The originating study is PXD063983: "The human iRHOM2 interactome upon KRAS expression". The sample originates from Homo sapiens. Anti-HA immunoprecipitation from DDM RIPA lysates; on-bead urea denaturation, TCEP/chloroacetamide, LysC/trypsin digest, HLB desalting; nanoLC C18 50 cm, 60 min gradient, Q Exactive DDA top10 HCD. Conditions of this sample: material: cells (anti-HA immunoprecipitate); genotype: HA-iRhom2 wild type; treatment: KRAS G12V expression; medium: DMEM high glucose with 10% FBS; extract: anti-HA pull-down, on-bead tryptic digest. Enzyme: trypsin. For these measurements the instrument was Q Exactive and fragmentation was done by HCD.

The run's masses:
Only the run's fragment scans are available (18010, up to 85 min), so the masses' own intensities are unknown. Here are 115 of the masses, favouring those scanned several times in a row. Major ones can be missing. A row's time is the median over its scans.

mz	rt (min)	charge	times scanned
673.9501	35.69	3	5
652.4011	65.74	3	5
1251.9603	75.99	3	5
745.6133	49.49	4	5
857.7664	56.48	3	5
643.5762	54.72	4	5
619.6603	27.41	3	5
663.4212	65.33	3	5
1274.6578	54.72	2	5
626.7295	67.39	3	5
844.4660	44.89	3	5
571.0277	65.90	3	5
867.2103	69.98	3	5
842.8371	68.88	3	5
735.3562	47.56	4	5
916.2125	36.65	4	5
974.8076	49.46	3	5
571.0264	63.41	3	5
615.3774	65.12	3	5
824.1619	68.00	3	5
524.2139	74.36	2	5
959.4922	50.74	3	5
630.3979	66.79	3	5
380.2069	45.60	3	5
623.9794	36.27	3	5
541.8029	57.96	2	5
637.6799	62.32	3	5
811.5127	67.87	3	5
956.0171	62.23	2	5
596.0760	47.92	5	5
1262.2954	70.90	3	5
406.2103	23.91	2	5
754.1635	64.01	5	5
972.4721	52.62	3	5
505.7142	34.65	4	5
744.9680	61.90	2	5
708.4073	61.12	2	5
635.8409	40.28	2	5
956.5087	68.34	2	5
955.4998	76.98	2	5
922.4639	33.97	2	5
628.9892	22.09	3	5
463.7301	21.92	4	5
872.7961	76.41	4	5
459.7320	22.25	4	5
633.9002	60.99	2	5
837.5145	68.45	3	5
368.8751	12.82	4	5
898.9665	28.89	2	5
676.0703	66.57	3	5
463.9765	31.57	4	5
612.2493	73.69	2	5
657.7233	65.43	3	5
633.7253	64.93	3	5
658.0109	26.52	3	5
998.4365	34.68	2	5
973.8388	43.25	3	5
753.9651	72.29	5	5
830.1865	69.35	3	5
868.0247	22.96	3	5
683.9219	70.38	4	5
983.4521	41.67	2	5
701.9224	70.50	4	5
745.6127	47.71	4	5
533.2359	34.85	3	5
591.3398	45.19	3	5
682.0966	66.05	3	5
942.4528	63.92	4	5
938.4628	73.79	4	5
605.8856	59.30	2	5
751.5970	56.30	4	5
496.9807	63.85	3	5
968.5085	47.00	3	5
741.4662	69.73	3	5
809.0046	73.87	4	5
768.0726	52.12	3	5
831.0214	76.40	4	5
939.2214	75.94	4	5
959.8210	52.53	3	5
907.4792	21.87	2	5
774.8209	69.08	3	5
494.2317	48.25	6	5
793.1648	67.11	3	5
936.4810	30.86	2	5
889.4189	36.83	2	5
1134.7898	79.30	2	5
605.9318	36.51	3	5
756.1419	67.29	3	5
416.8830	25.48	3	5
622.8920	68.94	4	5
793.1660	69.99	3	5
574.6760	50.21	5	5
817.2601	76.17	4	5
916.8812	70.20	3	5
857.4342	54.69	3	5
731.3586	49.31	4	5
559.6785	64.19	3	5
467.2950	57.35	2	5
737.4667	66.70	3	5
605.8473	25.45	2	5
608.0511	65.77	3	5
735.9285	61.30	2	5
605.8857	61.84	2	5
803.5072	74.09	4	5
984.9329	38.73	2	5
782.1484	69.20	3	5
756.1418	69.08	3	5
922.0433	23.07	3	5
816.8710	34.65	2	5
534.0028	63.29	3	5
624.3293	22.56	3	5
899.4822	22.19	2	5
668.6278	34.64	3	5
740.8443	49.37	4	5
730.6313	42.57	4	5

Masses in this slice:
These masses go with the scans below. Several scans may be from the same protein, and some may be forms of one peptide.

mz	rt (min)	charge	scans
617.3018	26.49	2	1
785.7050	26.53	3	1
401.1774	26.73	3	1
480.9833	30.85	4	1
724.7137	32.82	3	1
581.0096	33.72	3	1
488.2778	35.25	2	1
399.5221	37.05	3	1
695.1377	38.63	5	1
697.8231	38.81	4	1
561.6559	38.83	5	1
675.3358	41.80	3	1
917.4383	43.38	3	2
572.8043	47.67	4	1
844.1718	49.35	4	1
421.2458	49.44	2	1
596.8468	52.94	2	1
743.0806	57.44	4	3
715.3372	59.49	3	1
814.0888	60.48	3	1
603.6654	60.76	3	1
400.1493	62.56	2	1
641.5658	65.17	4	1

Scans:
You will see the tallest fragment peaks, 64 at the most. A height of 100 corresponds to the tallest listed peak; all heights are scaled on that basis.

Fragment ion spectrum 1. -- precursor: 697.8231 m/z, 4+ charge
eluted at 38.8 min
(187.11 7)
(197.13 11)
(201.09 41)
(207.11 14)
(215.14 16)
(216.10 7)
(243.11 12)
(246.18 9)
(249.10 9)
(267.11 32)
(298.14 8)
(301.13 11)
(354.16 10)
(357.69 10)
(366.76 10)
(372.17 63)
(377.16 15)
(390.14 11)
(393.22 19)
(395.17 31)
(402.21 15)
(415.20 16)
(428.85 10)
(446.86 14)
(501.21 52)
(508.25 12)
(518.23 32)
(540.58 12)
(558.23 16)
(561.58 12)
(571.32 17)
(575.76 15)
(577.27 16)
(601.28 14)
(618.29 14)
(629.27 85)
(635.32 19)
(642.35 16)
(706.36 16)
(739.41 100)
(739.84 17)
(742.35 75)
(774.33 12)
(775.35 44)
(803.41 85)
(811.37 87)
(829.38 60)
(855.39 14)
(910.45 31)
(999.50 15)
Assignments: y2 246.18 | y3 393.22 | y5 635.32 | y6 706.36 | y7 803.41 | y7²⁺ 402.21 | b3 372.17 | b4 501.21 | b5 629.27 | b6 742.35 | b7 829.38 | b7²⁺ 415.20 | b9 999.50 | b10²⁺ 575.76 | b13²⁺ 739.84 | b15²⁺ 855.39 | y5-CH4SO 571.32 | y5-NH3 618.29 | y6-CH4SO 642.35 | y7-CH4SO 739.41 | b3-H2O 354.16 | b7-H2O 811.37 | b8-H2O 910.45 | a2 207.11 | a5 601.28 | internal-SV 187.11 | internal-IT-H2O 197.13 | internal-IT 215.14 | internal-TN 216.10 | internal-NQ 243.11 | internal-HE-H2O 249.10 | internal-HE 267.11 | internal-YH 301.13 | internal-HEQ-H2O 377.16 | internal-NQM(ox) 390.14 | internal-HEQ 395.17 | internal-HEQL 508.25 | internal-YHEQ 558.23
Putative peptide: AYHEQLSVAEITNAC(cam)FEPANQM(ox)VK with a sodium ion in place of a proton (+21.982 Da); the site is not settled
Confidence: good, 90%

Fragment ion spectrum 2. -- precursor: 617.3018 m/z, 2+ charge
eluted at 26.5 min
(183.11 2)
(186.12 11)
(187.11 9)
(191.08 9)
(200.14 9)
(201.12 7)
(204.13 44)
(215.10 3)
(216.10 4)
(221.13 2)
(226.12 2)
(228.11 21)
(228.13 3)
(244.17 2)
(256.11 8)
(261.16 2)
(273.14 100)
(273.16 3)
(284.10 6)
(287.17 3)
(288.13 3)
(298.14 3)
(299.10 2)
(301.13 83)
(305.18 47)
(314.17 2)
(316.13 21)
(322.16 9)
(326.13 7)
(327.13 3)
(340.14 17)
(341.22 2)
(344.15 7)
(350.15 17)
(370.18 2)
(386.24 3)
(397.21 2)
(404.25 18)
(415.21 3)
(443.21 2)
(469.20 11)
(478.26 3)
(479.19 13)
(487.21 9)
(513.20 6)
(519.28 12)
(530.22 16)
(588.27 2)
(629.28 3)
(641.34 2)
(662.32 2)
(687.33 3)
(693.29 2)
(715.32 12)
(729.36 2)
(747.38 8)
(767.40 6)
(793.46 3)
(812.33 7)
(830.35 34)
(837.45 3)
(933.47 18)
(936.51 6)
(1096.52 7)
Assignments: y2 204.13 | y3 305.18 | y4 404.25 | y5 519.28 | y7 747.38 | y8 933.47 | y9 1096.52 | b2 301.13 | b3 487.21 | b5 715.32 | b6 830.35 | y2-H2O 186.12 | y2-NH3 187.11 | y3-H2O 287.17 | y4-H2O 386.24 | b3-H2O 469.20 | b6-H2O 812.33 | a2 273.14 | a5 687.33 | internal-VT-H2O 183.11 | internal-VT 201.12 | internal-VD 215.10 | internal-WE-CO 288.13 | internal-VDV 314.17 | internal-WE 316.13 | internal-YW-CO 322.16 | internal-EVD-H2O 326.13 | internal-EVD 344.15 | internal-YW 350.15 | internal-EVDV 443.21 | internal-YWE 479.19 | internal-WEVD 530.22
Putative peptide: HYWEVDVTGK
Confidence: firm, 99%

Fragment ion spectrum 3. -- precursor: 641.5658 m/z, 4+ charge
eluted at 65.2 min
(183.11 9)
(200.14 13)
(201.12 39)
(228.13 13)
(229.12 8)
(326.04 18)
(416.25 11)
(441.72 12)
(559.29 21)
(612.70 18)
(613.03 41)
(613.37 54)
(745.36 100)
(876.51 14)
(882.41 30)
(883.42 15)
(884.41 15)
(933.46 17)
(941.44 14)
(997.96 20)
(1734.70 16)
Assignments: y5 559.29 | y7 745.36 | y8 882.41 | y8²⁺ 441.72 | y16²⁺ 941.44 | y17²⁺ 997.96 | b2 229.12 | b8 933.46 | a2 201.12 | internal-IN-CO 200.14 | internal-IN 228.13
Putative peptide: LDINLLDNVVNC(cam)LYHGEGAQQR and a sodium ion in place of a proton (+21.982 Da), position not fixed by the fragments
Confidence: tentative, 40%
Not ruled out: anything else [tentative, 60%]

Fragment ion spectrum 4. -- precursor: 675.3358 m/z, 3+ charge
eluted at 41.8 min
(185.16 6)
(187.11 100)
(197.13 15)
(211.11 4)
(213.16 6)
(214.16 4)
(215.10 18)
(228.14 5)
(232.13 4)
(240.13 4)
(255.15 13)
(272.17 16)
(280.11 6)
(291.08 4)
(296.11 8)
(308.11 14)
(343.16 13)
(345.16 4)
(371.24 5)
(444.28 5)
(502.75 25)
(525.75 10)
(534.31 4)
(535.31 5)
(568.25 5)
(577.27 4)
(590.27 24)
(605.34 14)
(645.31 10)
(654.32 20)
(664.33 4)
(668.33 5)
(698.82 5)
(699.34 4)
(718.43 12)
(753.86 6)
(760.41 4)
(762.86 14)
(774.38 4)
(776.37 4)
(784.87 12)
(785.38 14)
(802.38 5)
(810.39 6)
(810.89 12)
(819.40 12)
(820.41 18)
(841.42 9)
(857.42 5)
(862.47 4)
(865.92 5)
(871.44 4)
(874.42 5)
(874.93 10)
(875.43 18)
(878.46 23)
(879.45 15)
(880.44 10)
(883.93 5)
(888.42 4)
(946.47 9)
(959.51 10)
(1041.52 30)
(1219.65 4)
Assignments: y4 444.28 | y6 760.41 | y8 946.47 | y14²⁺ 784.87 | y15²⁺ 841.42 | b2 215.10 | b3 343.16 | y7-H2O 871.44 | y14-NH3²⁺ 776.37 | a2 187.11 | y14²⁺ M+1 785.38
Putative peptide: DVQIGDIVTVGEC(cam)RPLSK, carrying a potassium ion in place of a proton (+37.956 Da) at an undetermined site
Confidence: tentative, 40%
Not ruled out: anything else [tentative, 60%]

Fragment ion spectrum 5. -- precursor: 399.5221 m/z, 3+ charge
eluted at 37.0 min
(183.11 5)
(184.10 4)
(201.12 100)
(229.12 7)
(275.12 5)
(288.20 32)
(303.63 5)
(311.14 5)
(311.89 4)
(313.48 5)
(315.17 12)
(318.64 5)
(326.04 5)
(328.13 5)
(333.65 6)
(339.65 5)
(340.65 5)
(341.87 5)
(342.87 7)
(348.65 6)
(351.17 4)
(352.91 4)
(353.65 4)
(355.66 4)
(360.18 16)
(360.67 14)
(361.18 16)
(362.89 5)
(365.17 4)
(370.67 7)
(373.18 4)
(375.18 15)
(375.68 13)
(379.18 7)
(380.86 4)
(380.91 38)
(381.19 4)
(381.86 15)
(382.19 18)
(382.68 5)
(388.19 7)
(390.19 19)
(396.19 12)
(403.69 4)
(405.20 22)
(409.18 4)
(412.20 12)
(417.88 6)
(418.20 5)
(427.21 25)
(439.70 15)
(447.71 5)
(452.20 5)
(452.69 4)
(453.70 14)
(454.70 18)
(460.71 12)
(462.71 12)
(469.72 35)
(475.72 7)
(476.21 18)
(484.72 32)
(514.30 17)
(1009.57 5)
Assignments: no assignments
Putative peptide: none found

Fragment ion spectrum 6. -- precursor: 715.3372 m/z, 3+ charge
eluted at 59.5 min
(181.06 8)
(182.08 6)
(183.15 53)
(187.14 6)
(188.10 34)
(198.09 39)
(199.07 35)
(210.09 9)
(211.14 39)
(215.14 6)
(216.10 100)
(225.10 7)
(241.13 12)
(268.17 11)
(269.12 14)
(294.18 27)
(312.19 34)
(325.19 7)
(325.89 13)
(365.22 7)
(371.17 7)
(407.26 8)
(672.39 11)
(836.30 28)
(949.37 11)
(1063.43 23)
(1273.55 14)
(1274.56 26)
Assignments: y1 182.08 | y8 836.30 | y9 949.37 | y10 1063.43 | y12 1273.55 | b2 216.10 | b2-H2O 198.09 | b2-NH3 199.07 | b3-H2O 269.12 | a2 188.10 | internal-PL-CO 183.15 | internal-LT-CO 187.14 | internal-PL 211.14 | internal-LT 215.14 | internal-PLT-H2O 294.18 | internal-PLT 312.19 | internal-PLN 325.19 | internal-LC(cam)P 371.17
Putative peptide: NTAPLTLC(cam)PLNIGSQGSTDY with a sodium ion in place of a proton (+21.982 Da); the site is not settled
Confidence: tentative, 40%
Not ruled out: anything else [tentative, 60%]

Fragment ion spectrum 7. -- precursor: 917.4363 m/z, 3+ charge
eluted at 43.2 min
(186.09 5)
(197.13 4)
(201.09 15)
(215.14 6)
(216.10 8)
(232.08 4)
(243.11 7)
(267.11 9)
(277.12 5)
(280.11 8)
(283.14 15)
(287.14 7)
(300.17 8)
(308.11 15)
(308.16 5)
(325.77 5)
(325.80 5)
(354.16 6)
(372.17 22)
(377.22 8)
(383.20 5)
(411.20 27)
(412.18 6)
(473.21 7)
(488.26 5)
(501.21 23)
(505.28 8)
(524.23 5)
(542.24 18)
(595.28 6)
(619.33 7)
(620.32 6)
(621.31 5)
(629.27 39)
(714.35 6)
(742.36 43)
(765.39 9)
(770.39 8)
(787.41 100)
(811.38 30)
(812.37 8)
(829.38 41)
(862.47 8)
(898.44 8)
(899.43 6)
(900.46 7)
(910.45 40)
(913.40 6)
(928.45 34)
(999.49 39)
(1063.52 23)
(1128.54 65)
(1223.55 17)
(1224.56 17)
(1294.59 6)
Compared with scan 1, the neutral mass is about 37.98 Da lighter. Recurring here: that scan's b3, b4, b5, b6, b7 and b9.
Assignments: y3 377.22 | y4 505.28 | y5 619.33 | y7 787.41 | y9 1063.52 | y10 1223.55 | y11 1294.59 | b3 372.17 | b4 501.21 | b5 629.27 | b6 742.36 | b7 829.38 | b8 928.45 | b9 999.49 | b10 1128.54 | b11²⁺ 621.31 | y4-NH3 488.26 | y7-NH3 770.39 | y8-H2O 898.44 | y8-NH3 899.43 | b3-H2O 354.16 | b7-H2O 811.38 | b7-NH3 812.37 | b8-H2O 910.45 | a4 473.21 | a6 714.35 | a8 900.46 | internal-NA 186.09 | internal-IT-H2O 197.13 | internal-AE 201.09 | internal-IT 215.14 | internal-TN 216.10 | internal-AC(cam) 232.08 | internal-NQ 243.11 | internal-HE 267.11 | internal-FE 277.12 | internal-C(cam)F-CO 280.11 | internal-PAN 283.14 | internal-TNA 287.14 | internal-C(cam)F 308.11 | internal-PANQ 411.20 | internal-EPAN 412.18 | internal-PANQM 542.24 | y10 M+1 1224.56
Putative peptide: AYHEQLSVAEITNAC(cam)FEPANQMVK
Confidence: firm, 99%

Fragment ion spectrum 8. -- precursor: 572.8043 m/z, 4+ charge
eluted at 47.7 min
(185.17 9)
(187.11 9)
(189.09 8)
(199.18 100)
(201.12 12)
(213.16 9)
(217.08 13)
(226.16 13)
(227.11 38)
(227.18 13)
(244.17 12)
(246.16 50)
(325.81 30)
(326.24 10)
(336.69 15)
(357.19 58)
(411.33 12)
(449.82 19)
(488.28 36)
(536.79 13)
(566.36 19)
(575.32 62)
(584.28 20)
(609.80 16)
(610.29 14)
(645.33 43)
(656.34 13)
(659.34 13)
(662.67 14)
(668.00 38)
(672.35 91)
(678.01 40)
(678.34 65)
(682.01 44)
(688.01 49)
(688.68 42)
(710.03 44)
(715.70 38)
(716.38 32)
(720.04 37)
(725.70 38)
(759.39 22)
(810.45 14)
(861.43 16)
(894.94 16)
Assignments: y2 246.16 | y4 488.28 | y5 575.32 | y6 672.35 | y6²⁺ 336.69 | y7 759.39 | y16²⁺ 861.43 | y19³⁺ 688.01 | y20³⁺ 725.70 | b2 227.18 | b7 810.45 | b11²⁺ 609.80 | b12²⁺ 659.34 | y3-H2O 357.19 | a2 199.18 | internal-VL-CO 185.17 | internal-LS 201.12 | internal-VL 213.16
Putative peptide: LLSRPQDALEGVVLSPSLEAR + a calcium ion in place of two protons (+37.947 Da) (site open)
Confidence: good, 90%

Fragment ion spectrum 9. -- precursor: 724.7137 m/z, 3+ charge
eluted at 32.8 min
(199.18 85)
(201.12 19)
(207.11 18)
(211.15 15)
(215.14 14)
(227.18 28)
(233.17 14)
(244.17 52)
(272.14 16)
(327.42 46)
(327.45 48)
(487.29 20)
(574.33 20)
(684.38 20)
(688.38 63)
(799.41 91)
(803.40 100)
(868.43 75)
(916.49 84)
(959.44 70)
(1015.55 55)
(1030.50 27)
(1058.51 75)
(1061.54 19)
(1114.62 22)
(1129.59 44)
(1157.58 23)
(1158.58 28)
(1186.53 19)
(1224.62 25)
Assignments: y5 574.33 | y6 688.38 | y7 803.40 | y8 916.49 | y9 1015.55 | y10 1114.62 | b6 684.38 | b7 799.41 | b8 959.44 | b9 1058.51 | b10 1157.58 | y2-NH3 272.14 | internal-LT 215.14 | b10 M+1 1158.58
Putative peptide: RLTQNADC(cam)VVVLDNTALNR
Confidence: firm, 99%

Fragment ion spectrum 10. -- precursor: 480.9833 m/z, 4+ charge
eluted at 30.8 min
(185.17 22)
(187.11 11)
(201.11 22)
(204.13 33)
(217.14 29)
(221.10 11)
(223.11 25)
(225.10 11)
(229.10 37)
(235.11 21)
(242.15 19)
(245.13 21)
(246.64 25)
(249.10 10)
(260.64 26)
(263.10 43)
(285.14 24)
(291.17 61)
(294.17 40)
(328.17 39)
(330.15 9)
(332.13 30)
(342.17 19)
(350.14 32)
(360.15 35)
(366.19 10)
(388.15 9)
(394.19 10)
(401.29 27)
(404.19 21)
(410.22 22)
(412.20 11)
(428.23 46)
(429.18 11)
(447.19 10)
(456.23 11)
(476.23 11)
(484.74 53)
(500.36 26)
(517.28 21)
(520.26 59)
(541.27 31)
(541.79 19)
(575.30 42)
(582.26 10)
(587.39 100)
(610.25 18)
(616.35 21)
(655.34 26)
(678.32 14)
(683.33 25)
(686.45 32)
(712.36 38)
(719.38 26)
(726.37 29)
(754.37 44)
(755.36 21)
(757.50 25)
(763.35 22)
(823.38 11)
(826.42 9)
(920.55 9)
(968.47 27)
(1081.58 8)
Assignments: y2 204.13 | y3 291.17 | y4 428.23 | y5 575.30 | y6 712.36 | y8²⁺ 456.23 | y9 968.47 | y9²⁺ 484.74 | y10²⁺ 541.27 | b2 263.10 | b3 350.14 | b5 610.25 | y2-NH3 187.11 | y4-H2O 410.22 | y7-NH3 823.38 | y7-NH3²⁺ 412.20 | y9-NH3²⁺ 476.23 | b3-H2O 332.13 | a2 235.11 | a5 582.26 | internal-LGA 242.15 | internal-PMV 328.17 | internal-GAQH 394.19
Putative peptide: FDSYPMVLGAQHFHSGK
Confidence: firm, 99%
Likely also present: RHPEYAVSVLLR/3 at m/z 480.61, with b2 294.17 | y3 401.29 | y4 500.36 | b4 520.26 | y5 587.39 | b5 683.33 | y6 686.45 | b6 754.37 | y7 757.50 | y8 920.55

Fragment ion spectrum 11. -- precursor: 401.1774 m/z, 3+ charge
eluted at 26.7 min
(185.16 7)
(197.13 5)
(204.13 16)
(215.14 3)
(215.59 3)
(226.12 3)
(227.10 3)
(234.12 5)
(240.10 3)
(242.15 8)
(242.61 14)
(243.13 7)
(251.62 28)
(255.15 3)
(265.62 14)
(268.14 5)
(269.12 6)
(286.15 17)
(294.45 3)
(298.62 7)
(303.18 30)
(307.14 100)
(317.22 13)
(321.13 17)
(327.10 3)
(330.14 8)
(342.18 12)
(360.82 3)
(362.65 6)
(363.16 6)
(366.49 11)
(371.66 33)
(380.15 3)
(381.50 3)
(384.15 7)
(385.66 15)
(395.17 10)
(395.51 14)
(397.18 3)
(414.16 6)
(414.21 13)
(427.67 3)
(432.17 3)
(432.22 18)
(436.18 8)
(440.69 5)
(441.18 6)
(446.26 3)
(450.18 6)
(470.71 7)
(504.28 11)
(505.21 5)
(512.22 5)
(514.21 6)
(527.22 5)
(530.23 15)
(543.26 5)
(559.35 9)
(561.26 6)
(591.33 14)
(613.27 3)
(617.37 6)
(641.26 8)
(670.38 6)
Assignments: y2 303.18 | y3 432.22 | y4 561.26 | y6²⁺ 414.16 | y7²⁺ 470.71 | b5 641.26 | y2-NH3 286.15 | y3-H2O 414.21 | y4-H2O 543.26 | a2 234.12 | a5 613.27 | precursor-H2O³⁺ 395.17 | internal-FLVE(ca) 527.22 | precursor-H2O³⁺ M+1 395.51
Putative peptide: NFLVEEEQR and a calcium ion in place of two protons (+37.947 Da), position not fixed by the fragments
Confidence: good, 90%

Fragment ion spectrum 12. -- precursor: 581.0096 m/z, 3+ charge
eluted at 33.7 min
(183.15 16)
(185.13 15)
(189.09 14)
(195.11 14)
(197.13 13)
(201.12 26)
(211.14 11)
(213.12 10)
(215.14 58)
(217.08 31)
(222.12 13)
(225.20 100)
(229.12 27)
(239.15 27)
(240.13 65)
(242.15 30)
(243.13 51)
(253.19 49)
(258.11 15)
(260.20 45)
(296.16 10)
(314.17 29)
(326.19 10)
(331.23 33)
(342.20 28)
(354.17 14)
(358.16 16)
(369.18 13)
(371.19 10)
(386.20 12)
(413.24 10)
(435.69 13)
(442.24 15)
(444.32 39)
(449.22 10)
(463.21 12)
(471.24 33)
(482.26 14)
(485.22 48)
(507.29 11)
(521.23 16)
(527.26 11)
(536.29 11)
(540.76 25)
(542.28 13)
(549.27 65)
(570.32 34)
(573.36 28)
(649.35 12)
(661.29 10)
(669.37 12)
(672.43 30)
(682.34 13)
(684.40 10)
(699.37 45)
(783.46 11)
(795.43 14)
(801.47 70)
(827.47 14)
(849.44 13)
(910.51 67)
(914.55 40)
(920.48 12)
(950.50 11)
Assignments: y2 260.20 | y3 331.23 | y4 444.32 | y5 573.36 | y6 672.43 | y7 801.47 | y8 914.55 | b3 386.20 | b5 570.32 | b6 699.37 | b7 827.47 | b11²⁺ 649.35 | y7-H2O 783.46 | b2-H2O 239.15 | b2-NH3 240.13 | b3-NH3 369.18 | b4-NH3 482.26 | b6-NH3 682.34 | internal-ELA-H2O 296.16 | internal-ELA 314.17 | internal-LEV 342.20 | internal-EVE 358.16 | internal-QEL 371.19 | internal-VEIA 413.24 | internal-LEVE 471.24
Putative peptide: KQELAEKLEVEIAIK
Confidence: firm, 99%

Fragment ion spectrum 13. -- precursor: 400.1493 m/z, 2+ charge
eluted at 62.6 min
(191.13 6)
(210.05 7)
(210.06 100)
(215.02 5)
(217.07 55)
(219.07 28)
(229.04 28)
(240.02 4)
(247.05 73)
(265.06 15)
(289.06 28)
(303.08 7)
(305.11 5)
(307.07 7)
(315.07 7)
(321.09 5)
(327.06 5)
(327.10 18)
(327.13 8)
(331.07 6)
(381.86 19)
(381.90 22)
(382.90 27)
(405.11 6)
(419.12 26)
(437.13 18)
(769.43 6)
Assignments: no assignments
Putative peptide: no peptide assigned

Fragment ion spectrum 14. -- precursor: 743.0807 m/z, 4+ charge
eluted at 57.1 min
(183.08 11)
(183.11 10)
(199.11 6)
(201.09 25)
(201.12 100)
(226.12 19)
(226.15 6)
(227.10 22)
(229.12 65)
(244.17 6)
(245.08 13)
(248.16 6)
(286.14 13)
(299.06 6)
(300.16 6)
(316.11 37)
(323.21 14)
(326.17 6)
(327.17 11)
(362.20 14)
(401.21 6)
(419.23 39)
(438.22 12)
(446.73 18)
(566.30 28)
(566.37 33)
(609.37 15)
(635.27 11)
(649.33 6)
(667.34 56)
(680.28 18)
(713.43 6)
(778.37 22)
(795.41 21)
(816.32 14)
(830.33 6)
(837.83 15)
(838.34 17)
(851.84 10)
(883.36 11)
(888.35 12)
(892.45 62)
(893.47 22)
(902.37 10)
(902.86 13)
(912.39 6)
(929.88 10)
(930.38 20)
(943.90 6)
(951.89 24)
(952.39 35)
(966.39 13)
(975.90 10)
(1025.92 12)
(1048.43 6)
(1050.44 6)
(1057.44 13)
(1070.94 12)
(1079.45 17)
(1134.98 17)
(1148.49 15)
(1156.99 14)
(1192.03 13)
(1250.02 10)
Assignments: no assignments
Putative peptide: unidentified

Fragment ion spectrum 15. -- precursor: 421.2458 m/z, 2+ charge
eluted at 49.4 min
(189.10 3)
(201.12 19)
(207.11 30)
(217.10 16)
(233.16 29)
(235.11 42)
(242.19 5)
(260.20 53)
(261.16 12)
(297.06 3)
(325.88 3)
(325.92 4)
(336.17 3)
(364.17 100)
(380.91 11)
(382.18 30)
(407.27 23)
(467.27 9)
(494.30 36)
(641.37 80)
Assignments: y2 260.20 | y3 407.27 | y4 494.30 | y5 641.37 | b2 201.12 | y2-H2O 242.19 | internal-FS-CO 207.11 | internal-FS-H2O 217.10 | internal-FL-CO 233.16 | internal-FS 235.11 | internal-FL 261.16 | internal-FSF-H2O 364.17 | internal-FSF 382.18
Putative peptide: TVFSFLK
Confidence: good, 90%
Not ruled out: SLSFFLK [speculative, 5%]
The fragments do not clearly separate these candidates.

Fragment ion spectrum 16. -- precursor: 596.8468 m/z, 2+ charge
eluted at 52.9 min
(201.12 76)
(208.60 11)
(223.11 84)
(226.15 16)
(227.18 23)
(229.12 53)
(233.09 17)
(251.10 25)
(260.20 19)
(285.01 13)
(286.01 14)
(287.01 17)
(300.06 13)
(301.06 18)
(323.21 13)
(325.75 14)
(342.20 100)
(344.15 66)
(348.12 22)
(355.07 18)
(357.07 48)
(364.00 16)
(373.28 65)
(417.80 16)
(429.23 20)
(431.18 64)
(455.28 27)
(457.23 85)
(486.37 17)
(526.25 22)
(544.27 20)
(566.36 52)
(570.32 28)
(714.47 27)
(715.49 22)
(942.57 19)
Assignments: y2 260.20 | y3 373.28 | y4 486.37 | y6 714.47 | b2 251.10 | b2-H2O 233.09 | b3-H2O 348.12 | a2 223.11 | internal-IDI 342.20 | internal-DID 344.15 | internal-SDID 431.18 | internal-DIDI 457.23
Putative peptide: YSDIDIILLK
Confidence: firm, 99%

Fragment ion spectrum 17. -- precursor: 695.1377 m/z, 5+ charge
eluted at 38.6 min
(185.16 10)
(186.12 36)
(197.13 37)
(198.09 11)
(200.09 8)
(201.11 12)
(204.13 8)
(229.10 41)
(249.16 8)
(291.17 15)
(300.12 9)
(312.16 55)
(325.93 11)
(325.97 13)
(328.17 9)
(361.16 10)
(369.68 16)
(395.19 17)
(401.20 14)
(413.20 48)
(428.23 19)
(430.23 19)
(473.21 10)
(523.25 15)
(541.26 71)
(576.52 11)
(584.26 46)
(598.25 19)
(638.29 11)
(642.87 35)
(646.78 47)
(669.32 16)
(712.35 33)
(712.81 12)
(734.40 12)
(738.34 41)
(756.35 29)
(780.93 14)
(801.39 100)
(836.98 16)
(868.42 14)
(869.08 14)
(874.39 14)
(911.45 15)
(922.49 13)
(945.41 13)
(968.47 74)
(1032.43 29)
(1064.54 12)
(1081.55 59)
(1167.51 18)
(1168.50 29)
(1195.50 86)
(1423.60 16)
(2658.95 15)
Assignments: y2 204.13 | y3 291.17 | y4 428.23 | y6 712.35 | y8 911.45 | y9 968.47 | y10 1081.55 | b2 197.13 | b3 312.16 | b4 413.20 | b5 541.26 | b6 669.32 | b7 756.35 | y2-H2O 186.12 | y10-NH3 1064.54 | b4-H2O 395.19 | b5-H2O 523.25 | b7-H2O 738.34 | internal-PM-CO 201.11 | internal-PM 229.10
Putative peptide: (+26)-LGDTQQSIPGNEERFDSYPMVLGAQHFHSGK
Confidence: tentative, 40%
Not ruled out: anything else [tentative, 60%]

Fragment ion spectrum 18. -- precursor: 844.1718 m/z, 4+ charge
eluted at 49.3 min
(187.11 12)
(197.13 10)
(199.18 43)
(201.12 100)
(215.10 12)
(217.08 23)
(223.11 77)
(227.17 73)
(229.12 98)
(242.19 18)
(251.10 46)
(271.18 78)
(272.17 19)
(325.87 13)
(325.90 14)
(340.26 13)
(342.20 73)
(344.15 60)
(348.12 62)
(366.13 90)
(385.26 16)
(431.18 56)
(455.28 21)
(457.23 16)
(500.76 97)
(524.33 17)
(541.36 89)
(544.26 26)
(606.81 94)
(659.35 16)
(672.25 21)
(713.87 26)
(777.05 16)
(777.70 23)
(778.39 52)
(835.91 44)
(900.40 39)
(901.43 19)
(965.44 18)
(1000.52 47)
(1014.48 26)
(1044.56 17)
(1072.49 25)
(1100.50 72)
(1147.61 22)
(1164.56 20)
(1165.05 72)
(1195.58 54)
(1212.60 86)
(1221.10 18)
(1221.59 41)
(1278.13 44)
Assignments: y2 272.17 | y4 541.36 | y4²⁺ 271.18 | y8 1000.52 | y8²⁺ 500.76 | y10 1212.60 | y10²⁺ 606.81 | y12²⁺ 713.87 | y13²⁺ 778.39 | y14²⁺ 835.91 | y17²⁺ 1014.48 | y19²⁺ 1100.50 | y20²⁺ 1164.56 | y21²⁺ 1221.10 | b2 251.10 | b3 366.13 | y4-NH3 524.33 | y10-NH3 1195.58 | b3-H2O 348.12 | a2 223.11 | internal-DV-CO 187.11 | internal-II-CO 199.18 | internal-DI-CO 201.12 | internal-DV 215.10 | internal-SE 217.08 | internal-II 227.17 | internal-DI 229.12 | internal-LK 242.19 | internal-IIL 340.26 | internal-IDI 342.20 | internal-DID 344.15 | internal-SDID 431.18 | internal-DIDI 457.23 | internal-PDSEQD 672.25
Putative peptide: YSDIDIILLKGDVEEDETIPDSEQDIRPR
Confidence: good, 90%

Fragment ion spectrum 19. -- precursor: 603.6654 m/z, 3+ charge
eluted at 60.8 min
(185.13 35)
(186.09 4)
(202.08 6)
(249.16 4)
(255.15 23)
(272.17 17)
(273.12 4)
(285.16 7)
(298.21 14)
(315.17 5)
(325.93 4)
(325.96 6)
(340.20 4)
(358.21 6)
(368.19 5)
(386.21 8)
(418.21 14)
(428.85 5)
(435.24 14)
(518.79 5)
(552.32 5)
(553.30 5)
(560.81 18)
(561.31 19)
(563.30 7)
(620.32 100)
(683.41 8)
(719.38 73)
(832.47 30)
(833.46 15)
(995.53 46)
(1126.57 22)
Assignments: y2 272.17 | y3 435.24 | y4 563.30 | y5 620.32 | y6 719.38 | y7 832.47 | y8 995.53 | y9 1126.57 | b2 185.13 | b3 298.21 | b7 683.41 | y2-NH3 255.15 | y3-NH3 418.21 | b6-H2O 552.32 | b6-NH3 553.30 | internal-GQ 186.09 | internal-SN 202.08 | internal-ASN 273.12 | internal-VGQ 285.16 | internal-SNI 315.17 | internal-IASN 386.21
Putative peptide: AIIASNIMYIVGQYPR
Confidence: firm, 99%

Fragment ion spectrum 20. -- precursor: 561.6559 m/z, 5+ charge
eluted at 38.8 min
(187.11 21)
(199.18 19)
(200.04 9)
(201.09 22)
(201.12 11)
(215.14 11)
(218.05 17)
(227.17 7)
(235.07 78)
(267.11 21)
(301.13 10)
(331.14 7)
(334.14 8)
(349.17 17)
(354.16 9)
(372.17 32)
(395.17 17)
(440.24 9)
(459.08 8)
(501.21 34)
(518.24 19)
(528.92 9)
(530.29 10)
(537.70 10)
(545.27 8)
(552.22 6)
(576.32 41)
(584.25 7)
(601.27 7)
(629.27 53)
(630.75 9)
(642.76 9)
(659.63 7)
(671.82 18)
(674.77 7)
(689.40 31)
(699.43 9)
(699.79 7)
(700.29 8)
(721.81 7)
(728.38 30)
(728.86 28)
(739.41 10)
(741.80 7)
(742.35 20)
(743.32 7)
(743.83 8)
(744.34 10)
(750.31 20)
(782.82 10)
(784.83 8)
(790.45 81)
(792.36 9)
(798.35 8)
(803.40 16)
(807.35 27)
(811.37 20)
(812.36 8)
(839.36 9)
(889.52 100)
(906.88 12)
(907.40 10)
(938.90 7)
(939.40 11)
Assignments: y11²⁺ 674.77 | y16²⁺ 938.90 | b3 372.17 | b4 501.21 | b5 629.27 | b6 742.35 | b13²⁺ 728.86 | y7-CH4SO 739.41 | y10-NH3²⁺ 630.75 | b3-H2O 354.16 | b7-H2O 811.37 | b7-NH3 812.36 | a5 601.27 | internal-HEQ 395.17 | y16²⁺ M+1 939.40
Putative peptide: AYHEQLSVAEITNAC(cam)FEPANQM(ox)VK plus a potassium ion in place of a proton (+37.956 Da), site not determined
Confidence: tentative, 40%
Not ruled out: anything else [tentative, 60%]

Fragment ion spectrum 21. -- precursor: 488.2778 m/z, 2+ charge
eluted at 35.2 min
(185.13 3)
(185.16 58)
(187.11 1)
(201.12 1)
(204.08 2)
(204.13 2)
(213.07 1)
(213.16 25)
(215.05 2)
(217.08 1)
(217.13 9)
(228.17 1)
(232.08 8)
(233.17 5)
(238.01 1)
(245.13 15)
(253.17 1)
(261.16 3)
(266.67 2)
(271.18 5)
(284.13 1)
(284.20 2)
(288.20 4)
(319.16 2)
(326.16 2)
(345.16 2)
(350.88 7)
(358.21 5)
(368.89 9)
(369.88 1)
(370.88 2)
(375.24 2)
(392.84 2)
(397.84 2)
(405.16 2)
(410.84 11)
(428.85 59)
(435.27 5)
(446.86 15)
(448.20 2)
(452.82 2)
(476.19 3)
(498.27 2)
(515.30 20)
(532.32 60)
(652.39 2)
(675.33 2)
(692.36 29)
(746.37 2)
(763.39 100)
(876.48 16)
Assignments: y2 288.20 | y3 435.27 | y4 532.32 | y4²⁺ 266.67 | y5 692.36 | y6 763.39 | y7 876.48 | b2 213.16 | b3 284.20 | y2-NH3 271.18 | y4-NH3 515.30 | y5-NH3 675.33 | y6-NH3 746.37 | a2 185.16 | internal-LA 185.13 | internal-AC(cam)-CO 204.08 | internal-PF-CO 217.13 | internal-AC(cam) 232.08 | internal-FL-CO 233.17 | internal-PF 245.13 | internal-FL 261.16 | internal-LAC(cam) 345.16 | internal-PFL 358.21 | internal-C(cam)PF 405.16 | internal-AC(cam)PF 476.19
Putative peptide: VLAC(cam)PFLR
Confidence: firm, 99%

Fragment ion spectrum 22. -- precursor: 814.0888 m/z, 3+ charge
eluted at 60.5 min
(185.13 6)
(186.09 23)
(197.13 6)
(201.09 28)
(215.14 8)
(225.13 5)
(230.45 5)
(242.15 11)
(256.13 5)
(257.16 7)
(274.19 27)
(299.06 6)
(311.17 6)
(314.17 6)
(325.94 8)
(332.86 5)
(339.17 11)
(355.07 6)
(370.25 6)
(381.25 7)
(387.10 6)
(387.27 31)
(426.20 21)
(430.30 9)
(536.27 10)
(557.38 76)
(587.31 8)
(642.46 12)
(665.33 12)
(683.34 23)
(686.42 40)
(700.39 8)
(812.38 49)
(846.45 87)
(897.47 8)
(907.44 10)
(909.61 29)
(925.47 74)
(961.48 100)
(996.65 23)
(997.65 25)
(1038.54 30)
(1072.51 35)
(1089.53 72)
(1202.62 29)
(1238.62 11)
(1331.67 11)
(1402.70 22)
Assignments: y2 274.19 | y3 387.27 | y5 557.38 | y6 686.42 | y7 846.45 | y8 961.48 | y9 1089.53 | y10 1202.62 | y11 1331.67 | y12 1402.70 | b3 339.17 | b4 426.20 | b6 683.34 | b7 812.38 | b8 925.47 | b9 1038.54 | b11 1238.62 | y2-NH3 257.16 | y3-NH3 370.25 | y9-NH3 1072.51 | y9-H2O²⁺ 536.27 | b6-H2O 665.33 | b8-H2O 907.44 | a3 311.17 | a8 897.47 | internal-IA 185.13 | internal-AE 201.09 | internal-LQ 242.15 | internal-IAE 314.17
Putative peptide: (pyro)-QNLSKEELIAELQDC(cam)EGLIVR
Confidence: firm, 99%
Likely also present: NAGNC(cam)LSPAVIVGLLK/2 at m/z 813.46, with b2 186.09 | y4 430.30 | y6 642.46 | y9 909.61 | y10 996.65

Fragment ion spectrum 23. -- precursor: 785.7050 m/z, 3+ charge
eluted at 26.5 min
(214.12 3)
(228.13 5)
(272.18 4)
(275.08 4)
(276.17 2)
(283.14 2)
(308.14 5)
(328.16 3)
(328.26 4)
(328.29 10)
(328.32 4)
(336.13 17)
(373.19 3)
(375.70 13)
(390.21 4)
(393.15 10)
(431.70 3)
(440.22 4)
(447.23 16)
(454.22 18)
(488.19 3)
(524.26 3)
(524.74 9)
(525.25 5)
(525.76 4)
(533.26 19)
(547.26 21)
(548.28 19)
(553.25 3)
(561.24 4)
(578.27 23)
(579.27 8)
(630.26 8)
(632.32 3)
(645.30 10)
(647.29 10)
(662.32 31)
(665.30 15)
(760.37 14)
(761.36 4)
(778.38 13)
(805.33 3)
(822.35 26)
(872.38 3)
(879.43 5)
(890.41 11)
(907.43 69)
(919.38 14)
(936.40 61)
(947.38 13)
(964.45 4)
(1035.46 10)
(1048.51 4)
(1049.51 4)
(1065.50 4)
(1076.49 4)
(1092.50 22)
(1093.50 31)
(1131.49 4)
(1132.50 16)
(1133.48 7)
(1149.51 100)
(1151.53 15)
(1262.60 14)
Assignments: no assignments
Putative peptide: unidentified

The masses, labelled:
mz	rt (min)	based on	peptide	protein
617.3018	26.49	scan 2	HYWEVDVTGK	TRIM21
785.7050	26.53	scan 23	unassigned	-
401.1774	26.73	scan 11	NFLVEEEQR with a calcium ion in place of two protons (+37.947 Da); the site is not settled	TRIM21
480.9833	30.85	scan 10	FDSYPMVLGAQHFHSGK	TRIM21
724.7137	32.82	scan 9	RLTQNADC(cam)VVVLDNTALNR	TUBG2 (or a close relative)
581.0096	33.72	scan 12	KQELAEKLEVEIAIK	TRIM21
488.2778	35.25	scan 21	VLAC(cam)PFLR	VPS13C
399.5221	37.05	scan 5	unassigned	-
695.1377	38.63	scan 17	(+26)-LGDTQQSIPGNEERFDSYPMVLGAQHFHSGK (only a guess)	TRIM21, if the peptide is right
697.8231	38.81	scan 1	AYHEQLSVAEITNAC(cam)FEPANQM(ox)VK, carrying a sodium ion in place of a proton (+21.982 Da) at an undetermined site	TUBA1A (or a close relative)
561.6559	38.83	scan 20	AYHEQLSVAEITNAC(cam)FEPANQM(ox)VK and a potassium ion in place of a proton (+37.956 Da), position not fixed by the fragments (only a guess)	TUBA1A (or a close relative), if the peptide is right
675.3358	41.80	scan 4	DVQIGDIVTVGEC(cam)RPLSK + a potassium ion in place of a proton (+37.956 Da) (site open) (only a guess)	RPS11, if the peptide is right
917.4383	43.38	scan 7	AYHEQLSVAEITNAC(cam)FEPANQMVK	TUBA1A (or a close relative)
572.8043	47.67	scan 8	LLSRPQDALEGVVLSPSLEAR with a calcium ion in place of two protons (+37.947 Da); the site is not settled	ATAD3A
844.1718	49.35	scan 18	YSDIDIILLKGDVEEDETIPDSEQDIRPR	TNPO1
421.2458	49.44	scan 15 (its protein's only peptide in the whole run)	TVFSFLK	EBAG9 (or a close relative) (rests on one peptide)
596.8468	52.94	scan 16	YSDIDIILLK	TNPO1
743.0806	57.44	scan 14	unassigned	-
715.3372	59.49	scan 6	NTAPLTLC(cam)PLNIGSQGSTDY plus a sodium ion in place of a proton (+21.982 Da), site not determined (only a guess)	TRIM21, if the peptide is right
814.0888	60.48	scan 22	(pyro)-QNLSKEELIAELQDC(cam)EGLIVR	PHGDH
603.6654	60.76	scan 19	AIIASNIMYIVGQYPR	XPO1
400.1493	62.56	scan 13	unassigned	-
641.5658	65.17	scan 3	LDINLLDNVVNC(cam)LYHGEGAQQR and a sodium ion in place of a proton (+21.982 Da), position not fixed by the fragments (only a guess)	XPO1, if the peptide is right

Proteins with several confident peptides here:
- Scans 2, 10, 11 and 12: 4 peptides of E3 ubiquitin-protein ligase TRIM21 (TRIM21, P19474). These scans cover residues 149-163, 187-195 and 325-351 of its 475 residues. Scans 6 and 17 may belong here too.
- Scans 16 and 18: 2 peptides of Transportin-1 (TNPO1, Q92973). These scans cover residues 318-346 of its 898 residues.